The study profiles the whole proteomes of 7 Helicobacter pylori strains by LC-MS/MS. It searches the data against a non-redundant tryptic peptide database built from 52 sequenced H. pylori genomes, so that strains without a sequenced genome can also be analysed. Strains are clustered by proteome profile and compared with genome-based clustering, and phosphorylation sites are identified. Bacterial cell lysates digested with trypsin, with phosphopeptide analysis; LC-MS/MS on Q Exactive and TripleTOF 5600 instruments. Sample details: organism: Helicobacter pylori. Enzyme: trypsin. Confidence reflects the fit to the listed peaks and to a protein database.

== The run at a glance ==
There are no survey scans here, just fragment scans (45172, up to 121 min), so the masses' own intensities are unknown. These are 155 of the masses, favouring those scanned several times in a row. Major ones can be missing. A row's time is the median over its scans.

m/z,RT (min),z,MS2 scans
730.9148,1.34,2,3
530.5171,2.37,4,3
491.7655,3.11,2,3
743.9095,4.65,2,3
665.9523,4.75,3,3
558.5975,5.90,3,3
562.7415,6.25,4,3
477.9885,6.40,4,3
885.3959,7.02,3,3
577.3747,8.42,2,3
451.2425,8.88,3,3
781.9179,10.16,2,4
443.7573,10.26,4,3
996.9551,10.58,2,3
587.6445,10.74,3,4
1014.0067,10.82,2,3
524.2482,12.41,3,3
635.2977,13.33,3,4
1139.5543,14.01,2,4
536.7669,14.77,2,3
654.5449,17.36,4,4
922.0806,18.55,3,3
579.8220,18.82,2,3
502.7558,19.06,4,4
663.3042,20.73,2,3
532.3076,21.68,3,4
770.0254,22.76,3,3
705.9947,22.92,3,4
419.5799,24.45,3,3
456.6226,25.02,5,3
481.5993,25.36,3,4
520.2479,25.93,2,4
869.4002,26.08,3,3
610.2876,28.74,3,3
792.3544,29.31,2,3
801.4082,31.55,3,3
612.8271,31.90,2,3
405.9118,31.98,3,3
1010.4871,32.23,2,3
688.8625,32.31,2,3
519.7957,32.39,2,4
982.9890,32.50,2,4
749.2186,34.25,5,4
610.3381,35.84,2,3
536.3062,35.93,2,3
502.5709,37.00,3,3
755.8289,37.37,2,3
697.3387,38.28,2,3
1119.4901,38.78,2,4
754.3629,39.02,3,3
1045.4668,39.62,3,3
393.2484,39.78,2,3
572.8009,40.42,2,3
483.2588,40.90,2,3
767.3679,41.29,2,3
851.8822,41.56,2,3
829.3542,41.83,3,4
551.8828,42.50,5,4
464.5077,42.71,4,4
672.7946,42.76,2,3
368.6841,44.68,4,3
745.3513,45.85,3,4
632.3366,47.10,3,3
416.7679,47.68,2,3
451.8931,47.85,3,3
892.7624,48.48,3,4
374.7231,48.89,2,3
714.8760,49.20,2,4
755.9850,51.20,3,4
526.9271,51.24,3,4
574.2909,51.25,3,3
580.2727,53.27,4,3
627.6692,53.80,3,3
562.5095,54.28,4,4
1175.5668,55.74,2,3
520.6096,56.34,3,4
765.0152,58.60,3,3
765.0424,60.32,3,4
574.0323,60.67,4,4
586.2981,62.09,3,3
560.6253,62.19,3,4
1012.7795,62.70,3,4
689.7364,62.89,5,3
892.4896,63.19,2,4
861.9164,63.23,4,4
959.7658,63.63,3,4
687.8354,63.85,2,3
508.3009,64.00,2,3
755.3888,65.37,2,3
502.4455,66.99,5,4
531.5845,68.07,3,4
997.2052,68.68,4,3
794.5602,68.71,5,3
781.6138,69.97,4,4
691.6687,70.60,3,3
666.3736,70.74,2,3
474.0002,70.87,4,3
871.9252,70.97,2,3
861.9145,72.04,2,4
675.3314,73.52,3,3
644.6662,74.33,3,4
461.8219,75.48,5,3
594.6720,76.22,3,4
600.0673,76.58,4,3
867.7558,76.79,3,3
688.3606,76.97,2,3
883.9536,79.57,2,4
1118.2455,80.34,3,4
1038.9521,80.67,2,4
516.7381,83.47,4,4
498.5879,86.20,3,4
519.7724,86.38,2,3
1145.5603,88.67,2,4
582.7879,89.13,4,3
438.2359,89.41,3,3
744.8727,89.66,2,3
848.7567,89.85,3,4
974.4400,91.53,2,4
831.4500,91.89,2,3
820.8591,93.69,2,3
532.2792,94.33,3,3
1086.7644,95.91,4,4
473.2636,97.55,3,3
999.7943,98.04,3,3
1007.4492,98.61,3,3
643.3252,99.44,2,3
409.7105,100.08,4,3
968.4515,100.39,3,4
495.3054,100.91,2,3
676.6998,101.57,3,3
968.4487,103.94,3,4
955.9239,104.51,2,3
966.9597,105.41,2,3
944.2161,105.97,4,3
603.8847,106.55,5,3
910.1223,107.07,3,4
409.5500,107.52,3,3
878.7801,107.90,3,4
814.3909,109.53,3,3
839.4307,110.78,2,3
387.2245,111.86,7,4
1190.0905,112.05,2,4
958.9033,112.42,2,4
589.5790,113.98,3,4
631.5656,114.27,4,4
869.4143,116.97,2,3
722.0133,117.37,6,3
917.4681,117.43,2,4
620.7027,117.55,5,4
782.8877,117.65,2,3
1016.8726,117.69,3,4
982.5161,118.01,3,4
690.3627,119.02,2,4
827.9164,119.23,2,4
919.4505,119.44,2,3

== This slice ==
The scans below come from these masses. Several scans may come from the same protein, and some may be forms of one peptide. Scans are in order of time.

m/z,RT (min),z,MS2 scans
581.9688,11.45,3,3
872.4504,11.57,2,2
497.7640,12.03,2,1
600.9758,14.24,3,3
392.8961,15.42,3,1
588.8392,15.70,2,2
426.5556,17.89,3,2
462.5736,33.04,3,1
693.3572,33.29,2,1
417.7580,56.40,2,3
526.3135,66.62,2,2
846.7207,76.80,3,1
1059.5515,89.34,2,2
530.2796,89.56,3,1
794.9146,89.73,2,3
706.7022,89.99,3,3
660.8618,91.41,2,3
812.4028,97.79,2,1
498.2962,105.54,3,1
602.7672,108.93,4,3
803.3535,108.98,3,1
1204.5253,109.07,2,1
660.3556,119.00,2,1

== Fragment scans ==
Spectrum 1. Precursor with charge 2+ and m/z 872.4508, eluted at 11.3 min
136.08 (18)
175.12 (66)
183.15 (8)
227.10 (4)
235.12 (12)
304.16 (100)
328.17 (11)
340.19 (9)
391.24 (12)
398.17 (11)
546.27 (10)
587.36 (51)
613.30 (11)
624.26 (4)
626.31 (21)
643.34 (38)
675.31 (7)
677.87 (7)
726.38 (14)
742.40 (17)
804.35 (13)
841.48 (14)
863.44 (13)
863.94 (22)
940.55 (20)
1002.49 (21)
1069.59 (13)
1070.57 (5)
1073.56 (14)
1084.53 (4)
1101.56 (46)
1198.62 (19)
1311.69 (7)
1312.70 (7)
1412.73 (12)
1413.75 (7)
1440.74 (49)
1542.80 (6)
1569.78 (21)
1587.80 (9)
Peptide candidates: {"YPEREEVVVPIEER": "firm, 99%"}
Peaks accounted for:
  304.16 y2
  175.12 y1
  1440.74 b12
  1101.56 b9
  643.34 y5
  863.94 p-NH3++
  1002.49 b8
  1569.78 b13
  626.31 y5-NH3
  940.55 y8
  136.08 Y immonium
  742.40 y6
  841.48 y7
  1073.56 a9
  863.44 p-H2O++
  804.35 b6
  1069.59 y9
  546.27 b4
  340.19 int PIE
  677.87 y11++
  1312.70 b11 13C
  1311.69 b11
  675.31 b5
  1084.53 b9-NH3
  227.10 int PE

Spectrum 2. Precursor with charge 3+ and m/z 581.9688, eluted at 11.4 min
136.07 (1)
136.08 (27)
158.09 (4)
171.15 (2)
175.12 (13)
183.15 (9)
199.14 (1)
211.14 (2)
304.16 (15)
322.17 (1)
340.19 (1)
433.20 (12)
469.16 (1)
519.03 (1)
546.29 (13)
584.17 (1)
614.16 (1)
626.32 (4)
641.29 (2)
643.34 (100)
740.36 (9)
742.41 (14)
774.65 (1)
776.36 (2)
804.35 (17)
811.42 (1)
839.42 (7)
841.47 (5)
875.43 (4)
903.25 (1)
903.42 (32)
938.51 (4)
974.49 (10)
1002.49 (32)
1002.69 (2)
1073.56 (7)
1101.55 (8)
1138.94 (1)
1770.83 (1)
The same neutral mass as scan 1, in a different charge state and at about the same time. Shared peaks include scan 1's b6, b8, b9, y1, y2, y5, y6 and y7.
Peptide candidates: {"YPEREEVVVPIEER": "firm, 99%"}
Peaks accounted for:
  643.34 y5
  1002.49 b8
  903.42 b7
  136.08 Y immonium
  804.35 b6
  304.16 y2
  742.41 y6
  175.12 y1
  546.29 y4
  433.20 y3
  974.49 a8
  183.15 int PI-CO
  740.36 int PEREEV
  1101.55 b9
  1073.56 a9
  841.47 y7
  626.32 y5-NH3
  875.43 a7
  158.09 y1-NH3
  641.29 int PEREE
  211.14 int PI
  776.36 a6
  171.15 int VV-CO
  199.14 int VV
  322.17 y5++
  340.19 int PIE

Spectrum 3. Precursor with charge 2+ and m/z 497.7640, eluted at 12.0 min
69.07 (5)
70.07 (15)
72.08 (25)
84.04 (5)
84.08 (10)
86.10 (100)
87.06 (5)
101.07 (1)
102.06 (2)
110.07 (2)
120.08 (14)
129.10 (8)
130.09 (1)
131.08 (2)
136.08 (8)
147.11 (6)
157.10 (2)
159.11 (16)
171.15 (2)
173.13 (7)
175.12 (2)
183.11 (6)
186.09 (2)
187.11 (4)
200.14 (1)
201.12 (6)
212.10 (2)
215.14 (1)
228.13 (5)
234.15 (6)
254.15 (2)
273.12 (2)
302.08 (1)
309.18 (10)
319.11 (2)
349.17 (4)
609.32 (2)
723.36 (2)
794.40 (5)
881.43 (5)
Peptide candidates: {"ISANLFDSK": "firm, 99%"}
Peaks accounted for:
  86.10 L/I immonium
  120.08 F immonium
  84.08 K-NH3 immonium
  129.10 y1-H2O
  173.13 a2
  201.12 b2
  183.11 b2-H2O
  234.15 y2
  147.11 y1
  87.06 N immonium
  228.13 int NL
  881.43 y8
  794.40 y7
  349.17 y3
  609.32 y5
  273.12 int SAN
  254.15 b3-H2O
  186.09 int AN
  723.36 y6
  130.09 y1-NH3
  200.14 int NL-CO

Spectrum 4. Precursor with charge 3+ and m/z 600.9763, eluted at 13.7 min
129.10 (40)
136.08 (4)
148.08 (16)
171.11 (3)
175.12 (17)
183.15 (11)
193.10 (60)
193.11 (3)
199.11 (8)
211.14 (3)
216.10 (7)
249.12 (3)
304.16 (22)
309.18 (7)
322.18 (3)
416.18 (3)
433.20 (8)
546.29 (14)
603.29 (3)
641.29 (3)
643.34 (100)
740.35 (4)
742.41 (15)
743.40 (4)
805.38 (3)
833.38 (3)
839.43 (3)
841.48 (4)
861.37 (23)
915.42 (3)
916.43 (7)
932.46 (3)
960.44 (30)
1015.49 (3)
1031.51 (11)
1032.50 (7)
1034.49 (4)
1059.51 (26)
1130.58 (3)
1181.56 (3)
Against scan 1, this peptide measures about 57.02 Da heavier. Shared peaks include scan 1's y1, y2, y5, y6 and y7. Shifted by that mass: that scan's b4 to 603.29, b6 to 861.37, b8 to 1059.51.
Peptide candidates: {"[+57.0215]-YPEREEVVVPIEER": "fair, 70%"}
Peaks accounted for:
  643.34 y5
  193.10 a1
  960.44 b7
  1059.51 b8
  861.37 b6
  304.16 y2
  175.12 y1
  742.41 y6
  546.29 y4
  1031.51 a8
  183.15 int PI-CO
  433.20 y3
  740.35 int PEREEV
  136.08 Y immonium
  841.48 y7
  641.29 int PEREE
  322.18 y5++
  805.38 b13-NH3++
  211.14 int PI
  416.18 y3-NH3
  833.38 a6
  603.29 b4

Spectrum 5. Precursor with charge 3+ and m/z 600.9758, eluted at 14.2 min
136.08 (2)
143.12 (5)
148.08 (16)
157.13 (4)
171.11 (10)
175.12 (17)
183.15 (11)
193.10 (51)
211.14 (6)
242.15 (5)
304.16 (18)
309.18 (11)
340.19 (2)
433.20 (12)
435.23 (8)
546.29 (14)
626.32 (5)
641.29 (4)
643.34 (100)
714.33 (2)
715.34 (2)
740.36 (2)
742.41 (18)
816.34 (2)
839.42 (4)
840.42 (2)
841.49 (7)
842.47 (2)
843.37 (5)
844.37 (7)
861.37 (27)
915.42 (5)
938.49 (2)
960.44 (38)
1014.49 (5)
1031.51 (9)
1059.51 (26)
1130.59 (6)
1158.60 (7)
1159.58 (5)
Compared with scan 1, this peptide measures about 57.02 Da heavier. Recurring here: that scan's y1, y2, y5 and y6. Moved by the same mass: that scan's b6 to 861.37, b8 to 1059.51.
Peptide candidates: {"[+57.0215]-YPEREEVVVPIEER": "tentative, 60%"}
Peaks accounted for:
  643.34 y5
  193.10 a1
  960.44 b7
  861.37 b6
  1059.51 b8
  304.16 y2
  742.41 y6
  175.12 y1
  546.29 y4
  433.20 y3
  183.15 int PI-CO
  1031.51 a8
  211.14 int PI
  626.32 y5-NH3
  641.29 int PEREE
  136.08 Y immonium
  740.36 int PEREEV
  340.19 int PIE

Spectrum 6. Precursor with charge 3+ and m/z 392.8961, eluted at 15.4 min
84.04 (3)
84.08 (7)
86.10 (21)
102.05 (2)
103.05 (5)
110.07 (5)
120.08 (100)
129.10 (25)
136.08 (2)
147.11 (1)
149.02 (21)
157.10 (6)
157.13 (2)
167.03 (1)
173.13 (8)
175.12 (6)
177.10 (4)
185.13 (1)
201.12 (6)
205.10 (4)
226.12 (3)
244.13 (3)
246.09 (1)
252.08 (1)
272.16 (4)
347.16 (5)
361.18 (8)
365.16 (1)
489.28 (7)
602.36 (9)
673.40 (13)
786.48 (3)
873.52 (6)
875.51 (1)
Peptide candidates: {"FGVSLALKGER": "firm, 99%"}
Peaks accounted for:
  120.08 F immonium
  129.10 int GV-CO
  86.10 L/I immonium
  673.40 y6
  602.36 y5
  173.13 int SL-CO
  361.18 y3
  489.28 y4
  84.08 K-NH3 immonium
  873.52 b9
  175.12 y1
  157.10 int GV
  201.12 int SL
  272.16 int SLA
  205.10 b2
  177.10 a2
  244.13 int GVS
  226.12 int GVS-H2O
  84.04 E-H2O immonium
  786.48 y7
  157.13 int LA-CO
  102.05 E immonium
  185.13 int LA

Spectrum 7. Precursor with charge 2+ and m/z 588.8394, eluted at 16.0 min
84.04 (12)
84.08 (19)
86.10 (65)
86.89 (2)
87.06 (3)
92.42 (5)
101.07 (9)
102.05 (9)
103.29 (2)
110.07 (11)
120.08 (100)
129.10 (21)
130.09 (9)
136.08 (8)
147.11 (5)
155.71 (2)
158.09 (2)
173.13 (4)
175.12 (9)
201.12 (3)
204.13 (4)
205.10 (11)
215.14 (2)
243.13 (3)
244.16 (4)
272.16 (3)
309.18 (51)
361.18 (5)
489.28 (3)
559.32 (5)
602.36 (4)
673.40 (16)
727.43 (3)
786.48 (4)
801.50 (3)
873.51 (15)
The same neutral mass as scan 6, in a different charge state. The peaks in common include that scan's b2, b9, y1, y3, y4, y5, y6 and y7.
Peptide candidates: {"FGVSLALKGER": "firm, 99%"}
Peaks accounted for:
  120.08 F immonium
  86.10 L/I immonium
  84.08 K-NH3 immonium
  673.40 y6
  873.51 b9
  84.04 E-H2O immonium
  205.10 b2
  175.12 y1
  102.05 E immonium
  361.18 y3
  786.48 y7
  602.36 y5
  173.13 int SL-CO
  272.16 int SLA
  201.12 int SL
  489.28 y4
  158.09 y1-NH3

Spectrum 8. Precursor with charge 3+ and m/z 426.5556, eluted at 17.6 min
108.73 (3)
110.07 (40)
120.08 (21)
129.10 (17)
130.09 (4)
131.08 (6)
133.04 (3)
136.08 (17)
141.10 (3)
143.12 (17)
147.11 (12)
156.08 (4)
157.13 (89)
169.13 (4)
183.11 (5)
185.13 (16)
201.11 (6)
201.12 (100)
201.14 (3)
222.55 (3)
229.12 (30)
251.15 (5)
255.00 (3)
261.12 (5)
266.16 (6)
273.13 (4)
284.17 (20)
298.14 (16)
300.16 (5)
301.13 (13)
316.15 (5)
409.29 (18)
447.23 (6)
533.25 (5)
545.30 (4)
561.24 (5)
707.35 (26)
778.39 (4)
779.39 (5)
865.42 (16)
Peptide candidates: {"ALDLSAPYYHK": "firm, 99%"}
Peaks accounted for:
  201.12 int LS
  157.13 a2
  110.07 H immonium
  229.12 int LD
  707.35 y5
  284.17 y2
  129.10 y1-H2O
  136.08 Y immonium
  185.13 b2
  298.14 int DLS-H2O
  865.42 y7
  301.13 int YH
  147.11 y1
  266.16 y2-H2O
  447.23 y3
  183.11 int LS-H2O
  261.12 int PY
  561.24 int PYYH
  300.16 b3
  316.15 int DLS
  778.39 y6
  273.13 int YH-CO
  130.09 y1-NH3

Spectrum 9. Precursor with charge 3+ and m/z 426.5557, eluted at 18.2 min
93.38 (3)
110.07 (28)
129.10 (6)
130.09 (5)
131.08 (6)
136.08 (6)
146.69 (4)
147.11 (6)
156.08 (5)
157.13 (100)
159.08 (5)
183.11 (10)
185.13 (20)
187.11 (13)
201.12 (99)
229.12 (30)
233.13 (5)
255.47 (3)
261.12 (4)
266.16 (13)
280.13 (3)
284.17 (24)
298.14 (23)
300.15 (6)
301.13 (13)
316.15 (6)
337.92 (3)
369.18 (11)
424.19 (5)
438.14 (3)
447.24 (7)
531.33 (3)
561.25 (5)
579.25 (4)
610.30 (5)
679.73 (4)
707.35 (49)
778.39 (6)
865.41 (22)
Same precursor as scan 8. Recurring here: that scan's b2, b3, y1, y2, y3, y5, y6 and y7.
Peptide candidates: {"ALDLSAPYYHK": "firm, 99%"}
Peaks accounted for:
  157.13 a2
  201.12 int LS
  707.35 y5
  229.12 int LD
  110.07 H immonium
  284.17 y2
  298.14 int DLS-H2O
  865.41 y7
  185.13 b2
  301.13 int YH
  266.16 y2-H2O
  183.11 int LS-H2O
  447.24 y3
  778.39 y6
  147.11 y1
  300.15 b3
  129.10 y1-H2O
  316.15 int DLS
  131.08 int SA-CO
  136.08 Y immonium
  610.30 y4
  130.09 y1-NH3
  561.25 int PYYH
  233.13 int PY-CO
  424.19 int PYY
  159.08 int SA
  261.12 int PY

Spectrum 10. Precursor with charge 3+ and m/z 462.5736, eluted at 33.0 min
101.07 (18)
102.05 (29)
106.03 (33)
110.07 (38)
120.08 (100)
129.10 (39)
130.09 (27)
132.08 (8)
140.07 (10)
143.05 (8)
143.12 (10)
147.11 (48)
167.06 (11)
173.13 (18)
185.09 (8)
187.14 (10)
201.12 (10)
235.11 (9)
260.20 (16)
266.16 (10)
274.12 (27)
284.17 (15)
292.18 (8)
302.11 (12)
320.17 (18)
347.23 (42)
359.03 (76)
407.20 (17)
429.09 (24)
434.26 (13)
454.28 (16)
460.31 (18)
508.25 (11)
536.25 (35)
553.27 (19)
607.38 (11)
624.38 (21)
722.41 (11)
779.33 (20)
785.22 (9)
Peptide candidates: {"RYSEQDFISLK": "firm, 99%"}
Peaks accounted for:
  120.08 F immonium
  147.11 y1
  347.23 y3
  129.10 y1-H2O
  536.25 b4
  102.05 E immonium
  130.09 y1-NH3
  779.33 b6
  173.13 int IS-CO
  460.31 y4
  320.17 b2
  101.07 Q immonium
  407.20 b3
  260.20 y2
  607.38 y5
  508.25 a4
  722.41 y6
  201.12 int IS
  292.18 a2

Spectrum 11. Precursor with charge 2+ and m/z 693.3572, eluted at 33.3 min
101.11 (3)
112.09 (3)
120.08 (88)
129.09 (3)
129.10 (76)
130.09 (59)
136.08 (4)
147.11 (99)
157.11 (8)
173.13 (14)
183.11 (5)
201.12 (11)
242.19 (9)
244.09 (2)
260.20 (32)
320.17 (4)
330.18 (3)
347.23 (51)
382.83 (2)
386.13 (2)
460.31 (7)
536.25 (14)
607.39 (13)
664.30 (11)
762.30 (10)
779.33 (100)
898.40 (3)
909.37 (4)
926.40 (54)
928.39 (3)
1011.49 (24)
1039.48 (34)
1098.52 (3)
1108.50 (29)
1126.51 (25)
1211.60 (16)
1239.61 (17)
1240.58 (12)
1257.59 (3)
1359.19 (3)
Same neutral mass as scan 10, at another charge and at about the same time. Shared peaks include that scan's b2, b4, b6, y1, y2, y3, y4 and y5.
Peptide candidates: {"RYSEQDFISLK": "firm, 99%"}
Peaks accounted for:
  779.33 b6
  147.11 y1
  120.08 F immonium
  129.10 y1-H2O
  130.09 y1-NH3
  926.40 b7
  347.23 y3
  1039.48 b8
  260.20 y2
  1108.50 b9-H2O
  1126.51 b9
  1011.49 a8
  1239.61 b10
  1211.60 y10-H2O
  536.25 b4
  173.13 int IS-CO
  607.39 y5
  201.12 int IS
  664.30 b5
  762.30 b6-NH3
  242.19 y2-H2O
  460.31 y4
  183.11 int IS-H2O
  320.17 b2
  909.37 b7-NH3
  136.08 Y immonium
  898.40 a7
  112.09 R-NH3 immonium
  1098.52 a9
  101.11 K immonium
  244.09 int QD

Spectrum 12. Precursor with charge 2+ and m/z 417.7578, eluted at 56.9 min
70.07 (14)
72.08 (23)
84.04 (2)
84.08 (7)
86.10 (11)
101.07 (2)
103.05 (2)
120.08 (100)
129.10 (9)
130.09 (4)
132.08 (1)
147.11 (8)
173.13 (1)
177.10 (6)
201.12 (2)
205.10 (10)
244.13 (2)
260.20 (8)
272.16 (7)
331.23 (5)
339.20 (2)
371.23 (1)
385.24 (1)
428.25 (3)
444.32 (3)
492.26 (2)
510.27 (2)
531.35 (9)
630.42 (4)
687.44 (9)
Relative to scan 7, the neutral mass is about 342.16 Da lighter. The peaks in common include that scan's b2. Shifted by that mass: scan 7's y4 to 147.11 (y1 here), y5 to 260.20 (y2 here), y6 to 331.23 (y3 here), y7 to 444.32 (y4 here).
Peptide candidates: {"FGVSLALK": "firm, 99%"}
Peaks accounted for:
  120.08 F immonium
  72.08 V immonium
  86.10 L/I immonium
  205.10 b2
  687.44 y7
  531.35 y5
  129.10 y1-H2O
  260.20 y2
  147.11 y1
  84.08 K-NH3 immonium
  272.16 int SLA
  177.10 a2
  331.23 y3
  630.42 y6
  130.09 y1-NH3
  444.32 y4
  201.12 int SL
  244.13 int GVS
  385.24 int SLAL
  173.13 int SL-CO
  371.23 int VSLA

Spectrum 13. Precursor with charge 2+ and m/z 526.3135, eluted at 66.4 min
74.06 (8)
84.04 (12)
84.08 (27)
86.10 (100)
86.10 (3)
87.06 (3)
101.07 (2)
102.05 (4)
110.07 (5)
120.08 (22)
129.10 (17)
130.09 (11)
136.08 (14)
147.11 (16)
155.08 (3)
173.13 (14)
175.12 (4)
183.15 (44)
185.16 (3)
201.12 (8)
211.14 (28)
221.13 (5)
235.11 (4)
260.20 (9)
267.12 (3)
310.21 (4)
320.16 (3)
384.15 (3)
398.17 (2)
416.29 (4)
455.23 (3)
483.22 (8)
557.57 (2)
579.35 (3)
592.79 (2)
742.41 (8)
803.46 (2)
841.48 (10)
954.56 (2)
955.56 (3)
Peptide candidates: {"PLVYYGVLK": "firm, 99%"}
Peaks accounted for:
  86.10 L/I immonium
  183.15 a2
  211.14 b2
  84.08 K-NH3 immonium
  129.10 y1-H2O
  147.11 y1
  136.08 Y immonium
  130.09 y1-NH3
  841.48 y7
  260.20 y2
  742.41 y6
  483.22 int VYYG
  310.21 b3
  416.29 y4
  579.35 y5
  320.16 int YGV
  384.15 int YYG
  954.56 y8

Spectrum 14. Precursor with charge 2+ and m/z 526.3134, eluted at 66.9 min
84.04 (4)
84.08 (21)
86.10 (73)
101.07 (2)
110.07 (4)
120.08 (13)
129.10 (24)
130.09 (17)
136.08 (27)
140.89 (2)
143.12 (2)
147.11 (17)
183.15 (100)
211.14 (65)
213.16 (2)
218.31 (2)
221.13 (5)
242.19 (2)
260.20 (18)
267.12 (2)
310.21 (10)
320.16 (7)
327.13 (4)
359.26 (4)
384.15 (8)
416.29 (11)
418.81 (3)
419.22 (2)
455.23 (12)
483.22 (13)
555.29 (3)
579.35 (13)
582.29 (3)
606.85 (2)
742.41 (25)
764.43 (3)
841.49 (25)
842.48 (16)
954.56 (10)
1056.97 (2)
The same precursor as scan 13. Recurring here: scan 13's b3, y1, y2, y4, y5, y6, y7 and y8.
Peptide candidates: {"PLVYYGVLK": "firm, 99%"}
Peaks accounted for:
  183.15 a2
  86.10 L/I immonium
  211.14 b2
  136.08 Y immonium
  841.49 y7
  742.41 y6
  129.10 y1-H2O
  84.08 K-NH3 immonium
  260.20 y2
  147.11 y1
  130.09 y1-NH3
  483.22 int VYYG
  579.35 y5
  416.29 y4
  310.21 b3
  954.56 y8
  384.15 int YYG
  320.16 int YGV
  359.26 y3
  327.13 int YY
  213.16 int LV
  242.19 y2-H2O

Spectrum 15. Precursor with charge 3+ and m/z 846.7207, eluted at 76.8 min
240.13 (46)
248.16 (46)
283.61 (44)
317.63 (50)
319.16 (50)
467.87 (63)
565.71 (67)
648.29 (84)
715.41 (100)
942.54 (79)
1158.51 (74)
Peptide candidates: {"KENFESLC[+57.0215]QEIADHTHGEYTK isolated at M+2": "tentative, 60%"}
Peaks accounted for:
  648.29 b5
  1158.51 y10
  248.16 y2
  240.13 b2-H2O

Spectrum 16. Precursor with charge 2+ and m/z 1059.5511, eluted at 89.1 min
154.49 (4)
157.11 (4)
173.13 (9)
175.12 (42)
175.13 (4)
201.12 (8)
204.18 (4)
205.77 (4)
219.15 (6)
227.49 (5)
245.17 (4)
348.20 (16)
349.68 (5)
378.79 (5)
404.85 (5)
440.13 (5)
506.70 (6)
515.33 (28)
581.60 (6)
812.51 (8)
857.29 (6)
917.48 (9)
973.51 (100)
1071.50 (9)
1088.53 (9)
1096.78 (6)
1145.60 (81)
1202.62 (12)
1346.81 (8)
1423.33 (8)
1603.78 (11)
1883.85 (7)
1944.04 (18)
Peptide candidates: {"SIFVEANRLDGNTGENLIR": "good, 90%"}
Peaks accounted for:
  973.51 y9
  1145.60 b10
  175.12 y1
  515.33 y4
  348.20 b3
  1202.62 b11
  1603.78 b15
  917.48 b8
  1071.50 y10-NH3
  173.13 a2
  1088.53 y10
  201.12 b2
  157.11 y1-H2O

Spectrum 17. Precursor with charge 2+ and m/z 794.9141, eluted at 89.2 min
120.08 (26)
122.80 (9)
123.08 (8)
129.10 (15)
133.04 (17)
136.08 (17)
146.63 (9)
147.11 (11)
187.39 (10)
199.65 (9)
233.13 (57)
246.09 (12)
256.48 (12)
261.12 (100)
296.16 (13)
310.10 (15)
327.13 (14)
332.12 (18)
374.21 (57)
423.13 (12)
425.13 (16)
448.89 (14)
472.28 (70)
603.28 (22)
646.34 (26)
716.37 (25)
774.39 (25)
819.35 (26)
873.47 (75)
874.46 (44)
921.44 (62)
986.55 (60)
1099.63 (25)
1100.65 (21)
Peptide candidates: {"NDPYLLVQSSPLDK": "firm, 99%"}
Peaks accounted for:
  261.12 int PY
  873.47 y8
  472.28 y4
  986.55 y9
  233.13 int PY-CO
  374.21 int PYL
  646.34 y6
  716.37 b6
  774.39 y7
  1099.63 y10
  603.28 b5
  136.08 Y immonium
  129.10 y1-H2O
  310.10 b3-NH3
  327.13 b3
  147.11 y1

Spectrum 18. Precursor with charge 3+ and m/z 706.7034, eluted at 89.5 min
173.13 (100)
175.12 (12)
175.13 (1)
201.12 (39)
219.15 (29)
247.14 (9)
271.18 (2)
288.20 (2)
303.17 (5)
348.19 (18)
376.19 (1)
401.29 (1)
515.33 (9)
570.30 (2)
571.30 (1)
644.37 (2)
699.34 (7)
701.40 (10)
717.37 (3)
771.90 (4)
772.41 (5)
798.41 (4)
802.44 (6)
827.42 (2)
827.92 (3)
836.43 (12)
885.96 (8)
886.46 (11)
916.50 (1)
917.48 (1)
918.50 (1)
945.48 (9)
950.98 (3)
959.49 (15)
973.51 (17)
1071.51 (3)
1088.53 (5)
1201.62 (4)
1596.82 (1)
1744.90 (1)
The same neutral mass as scan 16, in a different charge state and at about the same time. Shared peaks include that scan's b2, b3, b8, y1, y4, y9 and y10.
Peptide candidates: {"SIFVEANRLDGNTGENLIR": "firm, 99%"}
Peaks accounted for:
  173.13 a2
  201.12 b2
  219.15 int FV-CO
  348.19 b3
  973.51 y9
  959.49 y17++
  836.43 y15++
  175.12 y1
  886.46 y16++ 13C
  701.40 y6
  515.33 y4
  247.14 int FV
  885.96 y16++
  802.44 y7
  772.41 y14++ 13C
  1088.53 y10
  1201.62 y11
  771.90 y14++
  827.92 y15-NH3++
  950.98 y17-NH3++
  1071.51 y10-NH3
  271.18 y2-NH3
  644.37 y5
  288.20 y2
  827.42 y15-H2O++
  376.19 int FVE
  401.29 y3
  917.48 b8

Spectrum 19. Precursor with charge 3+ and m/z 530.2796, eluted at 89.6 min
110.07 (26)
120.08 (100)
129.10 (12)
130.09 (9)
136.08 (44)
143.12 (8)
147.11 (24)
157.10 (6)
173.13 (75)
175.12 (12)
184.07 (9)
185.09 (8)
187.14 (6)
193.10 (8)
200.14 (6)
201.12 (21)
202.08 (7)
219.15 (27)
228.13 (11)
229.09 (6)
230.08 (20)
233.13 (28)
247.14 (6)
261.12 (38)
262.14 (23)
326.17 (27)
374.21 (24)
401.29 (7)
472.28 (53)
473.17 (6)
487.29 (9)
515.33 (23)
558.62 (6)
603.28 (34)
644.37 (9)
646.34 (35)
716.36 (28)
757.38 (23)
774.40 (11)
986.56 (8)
The same neutral mass as scan 17, at another charge and at about the same time. Shared peaks include scan 17's b5, b6, y1, y4, y6, y7 and y9.
Peptide candidates: {"NDPYLLVQSSPLDK": "firm, 99%"}
Peaks accounted for:
  472.28 y4
  136.08 Y immonium
  646.34 y6
  603.28 b5
  716.36 b6
  326.17 int PLD
  374.21 int PYL
  147.11 y1
  262.14 y2
  757.38 y7-NH3
  230.08 b2
  129.10 y1-H2O
  774.40 y7
  130.09 y1-NH3
  487.29 int PYLL
  986.56 y9
  202.08 a2
  473.17 b4-NH3

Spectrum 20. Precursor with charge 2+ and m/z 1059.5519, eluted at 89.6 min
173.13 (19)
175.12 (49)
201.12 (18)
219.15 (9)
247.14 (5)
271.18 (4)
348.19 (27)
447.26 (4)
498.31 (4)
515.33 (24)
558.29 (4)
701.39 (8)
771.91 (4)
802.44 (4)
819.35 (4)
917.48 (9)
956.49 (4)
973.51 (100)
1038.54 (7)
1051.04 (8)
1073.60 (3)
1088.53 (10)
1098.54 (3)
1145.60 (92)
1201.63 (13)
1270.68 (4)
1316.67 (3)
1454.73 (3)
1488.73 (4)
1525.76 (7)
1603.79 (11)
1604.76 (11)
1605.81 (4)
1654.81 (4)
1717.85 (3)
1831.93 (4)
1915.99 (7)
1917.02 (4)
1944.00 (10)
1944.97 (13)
The same neutral mass as scan 18, at another charge and at about the same time. Recurring here: that scan's y1, y4, y6, y7, y9, y10, y11 and y14++.
Peptide candidates: {"SIFVEANRLDGNTGENLIR": "firm, 99%"}
Peaks accounted for:
  973.51 y9
  1145.60 b10
  175.12 y1
  348.19 b3
  515.33 y4
  173.13 a2
  201.12 b2
  1201.63 y11
  1603.79 b15
  1088.53 y10
  1944.00 b18
  917.48 b8
  219.15 int FV-CO
  1051.04 p-NH3++
  701.39 y6
  1525.76 y14-NH3
  1915.99 a18
  247.14 int FV
  802.44 y7
  271.18 y2-NH3
  771.91 y14++
  1654.81 y15-NH3
  447.26 b4
  558.29 b5-H2O
  498.31 y4-NH3
  956.49 y9-NH3
  1454.73 y13-NH3
  1316.67 b12

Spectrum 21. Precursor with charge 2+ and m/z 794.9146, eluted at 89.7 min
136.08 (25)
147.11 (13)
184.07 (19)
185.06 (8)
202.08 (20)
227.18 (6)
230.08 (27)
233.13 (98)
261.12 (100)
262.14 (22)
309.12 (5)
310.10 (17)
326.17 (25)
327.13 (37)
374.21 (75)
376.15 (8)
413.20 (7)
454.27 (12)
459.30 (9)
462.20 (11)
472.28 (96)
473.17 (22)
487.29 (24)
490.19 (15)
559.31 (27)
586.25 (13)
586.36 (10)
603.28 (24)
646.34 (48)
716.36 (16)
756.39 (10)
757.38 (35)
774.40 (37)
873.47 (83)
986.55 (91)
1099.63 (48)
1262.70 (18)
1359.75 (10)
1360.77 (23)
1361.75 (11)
Same precursor as scan 17. The peaks in common include that scan's b6, y1, y4, y6, y7, y8, y9 and y10.
Peptide candidates: {"NDPYLLVQSSPLDK": "firm, 99%"}
Peaks accounted for:
  261.12 int PY
  233.13 int PY-CO
  472.28 y4
  986.55 y9
  873.47 y8
  374.21 int PYL
  1099.63 y10
  646.34 y6
  774.40 y7
  327.13 b3
  757.38 y7-NH3
  230.08 b2
  559.31 y5
  326.17 int PLD
  136.08 Y immonium
  487.29 int PYLL
  603.28 b5
  262.14 y2
  473.17 b4-NH3
  202.08 a2
  1262.70 y11
  310.10 b3-NH3
  716.36 b6
  490.19 b4
  147.11 y1
  586.25 b5-NH3
  454.27 y4-H2O
  462.20 a4
  756.39 y7-H2O
  1359.75 y12
  586.36 int PYLLV
  376.15 int DPY
  227.18 int LL
  309.12 b3-H2O

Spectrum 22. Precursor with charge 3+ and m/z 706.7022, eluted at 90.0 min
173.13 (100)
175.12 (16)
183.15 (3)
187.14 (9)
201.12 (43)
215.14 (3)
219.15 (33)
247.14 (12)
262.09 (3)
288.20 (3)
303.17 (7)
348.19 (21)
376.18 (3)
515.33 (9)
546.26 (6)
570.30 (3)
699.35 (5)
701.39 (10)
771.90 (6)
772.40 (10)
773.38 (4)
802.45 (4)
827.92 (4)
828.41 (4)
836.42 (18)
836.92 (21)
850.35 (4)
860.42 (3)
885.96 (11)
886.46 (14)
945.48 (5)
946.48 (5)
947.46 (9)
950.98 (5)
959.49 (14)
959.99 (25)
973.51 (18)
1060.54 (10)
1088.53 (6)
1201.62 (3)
Same neutral mass as scan 16, in a different charge state. Shared peaks include scan 16's b2, b3, y1, y4, y9 and y10.
Peptide candidates: {"SIFVEANRLDGNTGENLIR": "firm, 99%"}
Peaks accounted for:
  173.13 a2
  201.12 b2
  219.15 int FV-CO
  959.99 y17++ 13C
  836.92 y15++ 13C
  348.19 b3
  836.42 y15++
  973.51 y9
  175.12 y1
  959.49 y17++
  886.46 y16++ 13C
  247.14 int FV
  885.96 y16++
  701.39 y6
  772.40 y14++ 13C
  515.33 y4
  1088.53 y10
  771.90 y14++
  950.98 y17-NH3++
  827.92 y15-NH3++
  802.45 y7
  1201.62 y11
  376.18 int FVE
  288.20 y2

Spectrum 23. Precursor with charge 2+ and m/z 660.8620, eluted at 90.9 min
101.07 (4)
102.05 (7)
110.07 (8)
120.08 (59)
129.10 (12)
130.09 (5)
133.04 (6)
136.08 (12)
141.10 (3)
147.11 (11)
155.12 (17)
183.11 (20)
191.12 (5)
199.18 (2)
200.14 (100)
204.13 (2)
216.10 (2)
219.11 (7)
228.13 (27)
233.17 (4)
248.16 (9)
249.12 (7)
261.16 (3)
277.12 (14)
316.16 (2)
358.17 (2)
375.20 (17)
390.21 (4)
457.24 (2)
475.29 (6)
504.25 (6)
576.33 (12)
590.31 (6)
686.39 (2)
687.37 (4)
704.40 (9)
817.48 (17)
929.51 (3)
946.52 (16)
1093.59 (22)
Peptide candidates: {"NLFEIQTNITK": "firm, 99%"}
Peaks accounted for:
  200.14 a2
  120.08 F immonium
  228.13 b2
  1093.59 y9
  375.20 b3
  817.48 y7
  946.52 y8
  277.12 int FE
  129.10 y1-H2O
  576.33 y5
  147.11 y1
  248.16 y2
  704.40 y6
  249.12 int FE-CO
  102.05 E immonium
  504.25 b4
  475.29 y4
  130.09 y1-NH3
  101.07 Q immonium
  233.17 int LF-CO
  390.21 int LFE
  687.37 y6-NH3
  261.16 int LF
  457.24 int IQTN
  216.10 int TN
  358.17 b3-NH3
  686.39 y6-H2O

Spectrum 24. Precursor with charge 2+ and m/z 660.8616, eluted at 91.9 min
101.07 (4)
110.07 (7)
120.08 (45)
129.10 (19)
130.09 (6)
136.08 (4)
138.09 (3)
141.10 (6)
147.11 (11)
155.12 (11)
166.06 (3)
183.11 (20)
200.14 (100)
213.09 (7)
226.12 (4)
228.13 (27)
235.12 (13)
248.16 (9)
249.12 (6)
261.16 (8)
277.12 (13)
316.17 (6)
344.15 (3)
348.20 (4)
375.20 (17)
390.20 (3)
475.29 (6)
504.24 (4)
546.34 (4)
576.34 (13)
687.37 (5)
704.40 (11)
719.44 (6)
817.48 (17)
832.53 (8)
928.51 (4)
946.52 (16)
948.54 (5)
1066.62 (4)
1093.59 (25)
The same precursor as scan 23. The peaks in common include that scan's y1, y2, y4, y5, y6, y7, y8 and y9.
Peptide candidates: {"NLFEIQTNITK": "firm, 99%"}
Peaks accounted for:
  200.14 a2
  120.08 F immonium
  228.13 b2
  1093.59 y9
  129.10 y1-H2O
  817.48 y7
  375.20 b3
  946.52 y8
  277.12 int FE
  576.34 y5
  704.40 y6
  147.11 y1
  248.16 y2
  261.16 int LF
  130.09 y1-NH3
  475.29 y4
  249.12 int FE-CO
  687.37 y6-NH3
  504.24 b4
  928.51 y8-H2O
  101.07 Q immonium
  344.15 int QTN
  390.20 int LFE

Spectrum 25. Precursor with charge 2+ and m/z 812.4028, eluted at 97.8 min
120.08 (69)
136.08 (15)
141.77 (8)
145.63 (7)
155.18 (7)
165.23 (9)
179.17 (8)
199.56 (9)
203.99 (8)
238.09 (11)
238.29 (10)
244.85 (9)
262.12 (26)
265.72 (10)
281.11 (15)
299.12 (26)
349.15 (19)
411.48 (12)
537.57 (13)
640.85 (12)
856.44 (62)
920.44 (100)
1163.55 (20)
Peptide candidates: {"FNSIEIPM[+15.9949]SLEEAK": "tentative, 60%"}
Peaks accounted for:
  920.44 y8
  120.08 F immonium
  856.44 y8-CH4SO
  262.12 b2
  349.15 b3

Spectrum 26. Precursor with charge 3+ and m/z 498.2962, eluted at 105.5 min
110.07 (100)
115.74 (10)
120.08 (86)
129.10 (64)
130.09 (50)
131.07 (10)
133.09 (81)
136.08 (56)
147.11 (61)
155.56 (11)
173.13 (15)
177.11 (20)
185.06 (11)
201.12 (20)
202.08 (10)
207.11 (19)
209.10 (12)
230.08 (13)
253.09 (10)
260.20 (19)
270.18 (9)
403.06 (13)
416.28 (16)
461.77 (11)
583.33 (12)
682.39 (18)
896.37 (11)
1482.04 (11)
Peptide candidates: unassigned

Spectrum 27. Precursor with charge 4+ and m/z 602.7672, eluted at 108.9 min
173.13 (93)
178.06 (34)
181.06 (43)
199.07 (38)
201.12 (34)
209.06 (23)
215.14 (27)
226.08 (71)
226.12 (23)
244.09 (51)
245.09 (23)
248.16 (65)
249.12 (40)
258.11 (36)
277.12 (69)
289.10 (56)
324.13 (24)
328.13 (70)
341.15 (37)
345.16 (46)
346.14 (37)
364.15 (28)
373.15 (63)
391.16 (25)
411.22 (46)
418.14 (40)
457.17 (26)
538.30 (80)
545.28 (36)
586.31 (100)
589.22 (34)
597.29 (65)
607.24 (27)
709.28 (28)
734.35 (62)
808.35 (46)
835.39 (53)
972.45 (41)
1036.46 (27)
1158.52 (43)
Peptide candidates: {"ENFESLC[+57.0215]QEIADHTHGEYTK": "firm, 99%"}
Peaks accounted for:
  226.08 b2-H2O
  597.29 y5
  248.16 y2
  373.15 b3-H2O
  734.35 y6
  835.39 y7
  244.09 b2
  411.22 y3
  1158.52 y10
  972.45 y8
  418.14 int C[+57.0215]QE
  346.14 int FES-H2O
  589.22 b5-H2O
  364.15 int FES
  607.24 b5
  391.16 b3
  324.13 int ADH

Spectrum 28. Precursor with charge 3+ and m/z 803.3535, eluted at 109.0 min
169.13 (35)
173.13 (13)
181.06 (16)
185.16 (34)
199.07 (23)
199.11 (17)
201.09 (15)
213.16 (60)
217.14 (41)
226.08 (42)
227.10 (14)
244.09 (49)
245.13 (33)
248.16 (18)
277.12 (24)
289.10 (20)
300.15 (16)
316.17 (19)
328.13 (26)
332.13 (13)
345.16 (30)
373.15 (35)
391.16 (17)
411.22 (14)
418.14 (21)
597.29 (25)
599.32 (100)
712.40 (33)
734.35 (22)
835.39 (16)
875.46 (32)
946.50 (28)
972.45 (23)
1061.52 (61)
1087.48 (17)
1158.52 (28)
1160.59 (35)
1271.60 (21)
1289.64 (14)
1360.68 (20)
Same neutral mass as scan 27, in a different charge state and at about the same time. The peaks in common include scan 27's b3, y2, y3, y5, y6, y7, y8 and y10.
Peptide candidates: {"ENFESLC[+57.0215]QEIADHTHGEYTK": "firm, 99%"}
Peaks accounted for:
  244.09 b2
  226.08 b2-H2O
  373.15 b3-H2O
  1158.52 y10
  597.29 y5
  972.45 y8
  734.35 y6
  418.14 int C[+57.0215]QE
  1271.60 y11
  248.16 y2
  391.16 b3
  1087.48 y9
  835.39 y7
  300.15 int IAD
  411.22 y3

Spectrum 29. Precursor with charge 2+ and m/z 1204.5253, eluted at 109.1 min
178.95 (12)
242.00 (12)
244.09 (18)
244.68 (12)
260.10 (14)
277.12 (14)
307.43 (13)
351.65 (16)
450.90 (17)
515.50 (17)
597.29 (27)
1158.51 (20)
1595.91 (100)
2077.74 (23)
The same neutral mass as scan 28, in a different charge state and at about the same time. Shared peaks include that scan's b2, y5 and y10.
Peptide candidates: {"ENFESLC[+57.0215]QEIADHTHGEYTK": "tentative, 60%"}
Peaks accounted for:
  597.29 y5
  1158.51 y10
  244.09 b2

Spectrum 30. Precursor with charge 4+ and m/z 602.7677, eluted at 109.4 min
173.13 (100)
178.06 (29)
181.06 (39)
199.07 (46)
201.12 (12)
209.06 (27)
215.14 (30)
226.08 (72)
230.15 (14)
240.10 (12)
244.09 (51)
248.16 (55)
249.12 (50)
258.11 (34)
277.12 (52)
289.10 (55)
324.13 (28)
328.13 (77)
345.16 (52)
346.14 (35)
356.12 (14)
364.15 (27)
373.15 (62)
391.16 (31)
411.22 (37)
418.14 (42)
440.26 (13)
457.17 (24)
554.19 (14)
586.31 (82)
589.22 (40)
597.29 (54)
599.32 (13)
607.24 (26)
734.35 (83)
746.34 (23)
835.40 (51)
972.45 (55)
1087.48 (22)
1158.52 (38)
The same precursor as scan 27 and at about the same time. Shared peaks include scan 27's b5, y2, y3, y5, y6, y7, y8 and y10.
Peptide candidates: {"ENFESLC[+57.0215]QEIADHTHGEYTK": "firm, 99%"}
Peaks accounted for:
  173.13 int SL-CO
  734.35 y6
  226.08 b2-H2O
  373.15 b3-H2O
  289.10 int C[+57.0215]Q
  972.45 y8
  248.16 y2
  597.29 y5
  277.12 int FE
  835.40 y7
  244.09 b2
  249.12 int FE-CO
  418.14 int C[+57.0215]QE
  589.22 b5-H2O
  1158.52 y10
  411.22 y3
  346.14 int FES-H2O
  258.11 int QE
  391.16 b3
  324.13 int ADH
  364.15 int FES
  607.24 b5
  1087.48 y9
  230.15 y2-H2O
  201.12 int SL
  240.10 int QE-H2O

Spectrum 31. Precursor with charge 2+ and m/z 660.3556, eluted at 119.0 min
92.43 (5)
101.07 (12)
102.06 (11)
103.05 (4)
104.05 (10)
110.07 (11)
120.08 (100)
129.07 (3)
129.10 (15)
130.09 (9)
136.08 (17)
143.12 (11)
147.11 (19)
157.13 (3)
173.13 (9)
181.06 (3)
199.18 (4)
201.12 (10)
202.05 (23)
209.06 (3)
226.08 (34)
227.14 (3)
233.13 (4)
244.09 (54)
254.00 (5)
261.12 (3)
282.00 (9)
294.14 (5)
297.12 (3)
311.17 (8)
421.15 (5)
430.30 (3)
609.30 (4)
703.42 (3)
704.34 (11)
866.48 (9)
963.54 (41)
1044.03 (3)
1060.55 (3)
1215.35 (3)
Peptide candidates: {"ENIPYC[+57.0215]LGLIK": "firm, 99%"}
Peaks accounted for:
  244.09 b2
  963.54 y8
  226.08 b2-H2O
  147.11 y1
  136.08 Y immonium
  129.10 y1-H2O
  102.06 a1
  130.09 y1-NH3
  866.48 y7
  421.15 int PYC[+57.0215]
  233.13 int PY-CO
  430.30 y4
  261.12 int PY
  703.42 y6

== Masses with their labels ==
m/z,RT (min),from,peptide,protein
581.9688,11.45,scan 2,YPEREEVVVPIEER,rpsD
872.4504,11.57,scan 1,YPEREEVVVPIEER,rpsD
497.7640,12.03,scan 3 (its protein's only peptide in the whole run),ISANLFDSK,Sialidase domain-containing protein (A0AB74KNM2) (rests on one peptide)
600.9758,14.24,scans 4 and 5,[+57.0215]-YPEREEVVVPIEER (uncertain),"rpsD, if the peptide is right"
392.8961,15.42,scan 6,FGVSLALKGER,rpsD
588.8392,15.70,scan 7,FGVSLALKGER,rpsD
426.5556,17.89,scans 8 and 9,ALDLSAPYYHK,Tellurite resistance TerB family protein (A0AB36KC40)
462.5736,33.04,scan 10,RYSEQDFISLK,Tellurite resistance TerB family protein (A0AB36KC40)
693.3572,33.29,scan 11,RYSEQDFISLK,Tellurite resistance TerB family protein (A0AB36KC40)
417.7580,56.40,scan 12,FGVSLALK,rpsD
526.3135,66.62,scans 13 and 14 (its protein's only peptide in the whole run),PLVYYGVLK,Outer-membrane lipoprotein carrier protein (A0A2A6XGY3) (rests on one peptide)
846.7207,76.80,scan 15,KENFESLC[+57.0215]QEIADHTHGEYTK isolated at M+2 (uncertain),"Tellurite resistance TerB family protein (A0AB36KC40), if the peptide is right"
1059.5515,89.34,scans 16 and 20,SIFVEANRLDGNTGENLIR,rpsD
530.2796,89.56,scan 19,NDPYLLVQSSPLDK,Tellurite resistance TerB family protein (A0AB36KC40)
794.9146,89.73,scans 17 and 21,NDPYLLVQSSPLDK,Tellurite resistance TerB family protein (A0AB36KC40)
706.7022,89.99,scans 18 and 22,SIFVEANRLDGNTGENLIR,rpsD
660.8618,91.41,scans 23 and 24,NLFEIQTNITK,a variant or close relative of Tellurite resistance TerB family protein (A0AB36KC40)
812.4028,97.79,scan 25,FNSIEIPM[+15.9949]SLEEAK (uncertain),"Tellurite resistance TerB family protein (A0AB36KC40), if the peptide is right"
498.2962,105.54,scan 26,no label,-
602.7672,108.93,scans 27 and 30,ENFESLC[+57.0215]QEIADHTHGEYTK,Tellurite resistance TerB family protein (A0AB36KC40)
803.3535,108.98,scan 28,ENFESLC[+57.0215]QEIADHTHGEYTK,Tellurite resistance TerB family protein (A0AB36KC40)
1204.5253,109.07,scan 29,ENFESLC[+57.0215]QEIADHTHGEYTK (uncertain),"Tellurite resistance TerB family protein (A0AB36KC40), if the peptide is right"
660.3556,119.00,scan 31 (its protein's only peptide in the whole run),ENIPYC[+57.0215]LGLIK,DUF262 domain-containing protein (A0A7Z6YBW8) (rests on one peptide)

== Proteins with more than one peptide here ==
- Scans 1, 2, 6, 7, 12, 16, 18, 20 and 22: 4 peptides of Small ribosomal subunit protein uS4 (rpsD, P56011). These scans cover residues 15-25, 76-94 and 187-200 of its 208 residues. Scans 4 and 5 may belong here too.
- Scans 8, 9, 10, 11, 17, 19, 21, 23, 24, 27, 28 and 30: 5 peptides of Tellurite resistance TerB family protein (B0X41_04675, A0AB36KC40) or of its close relatives. Scans 15, 25 and 29 may belong here too.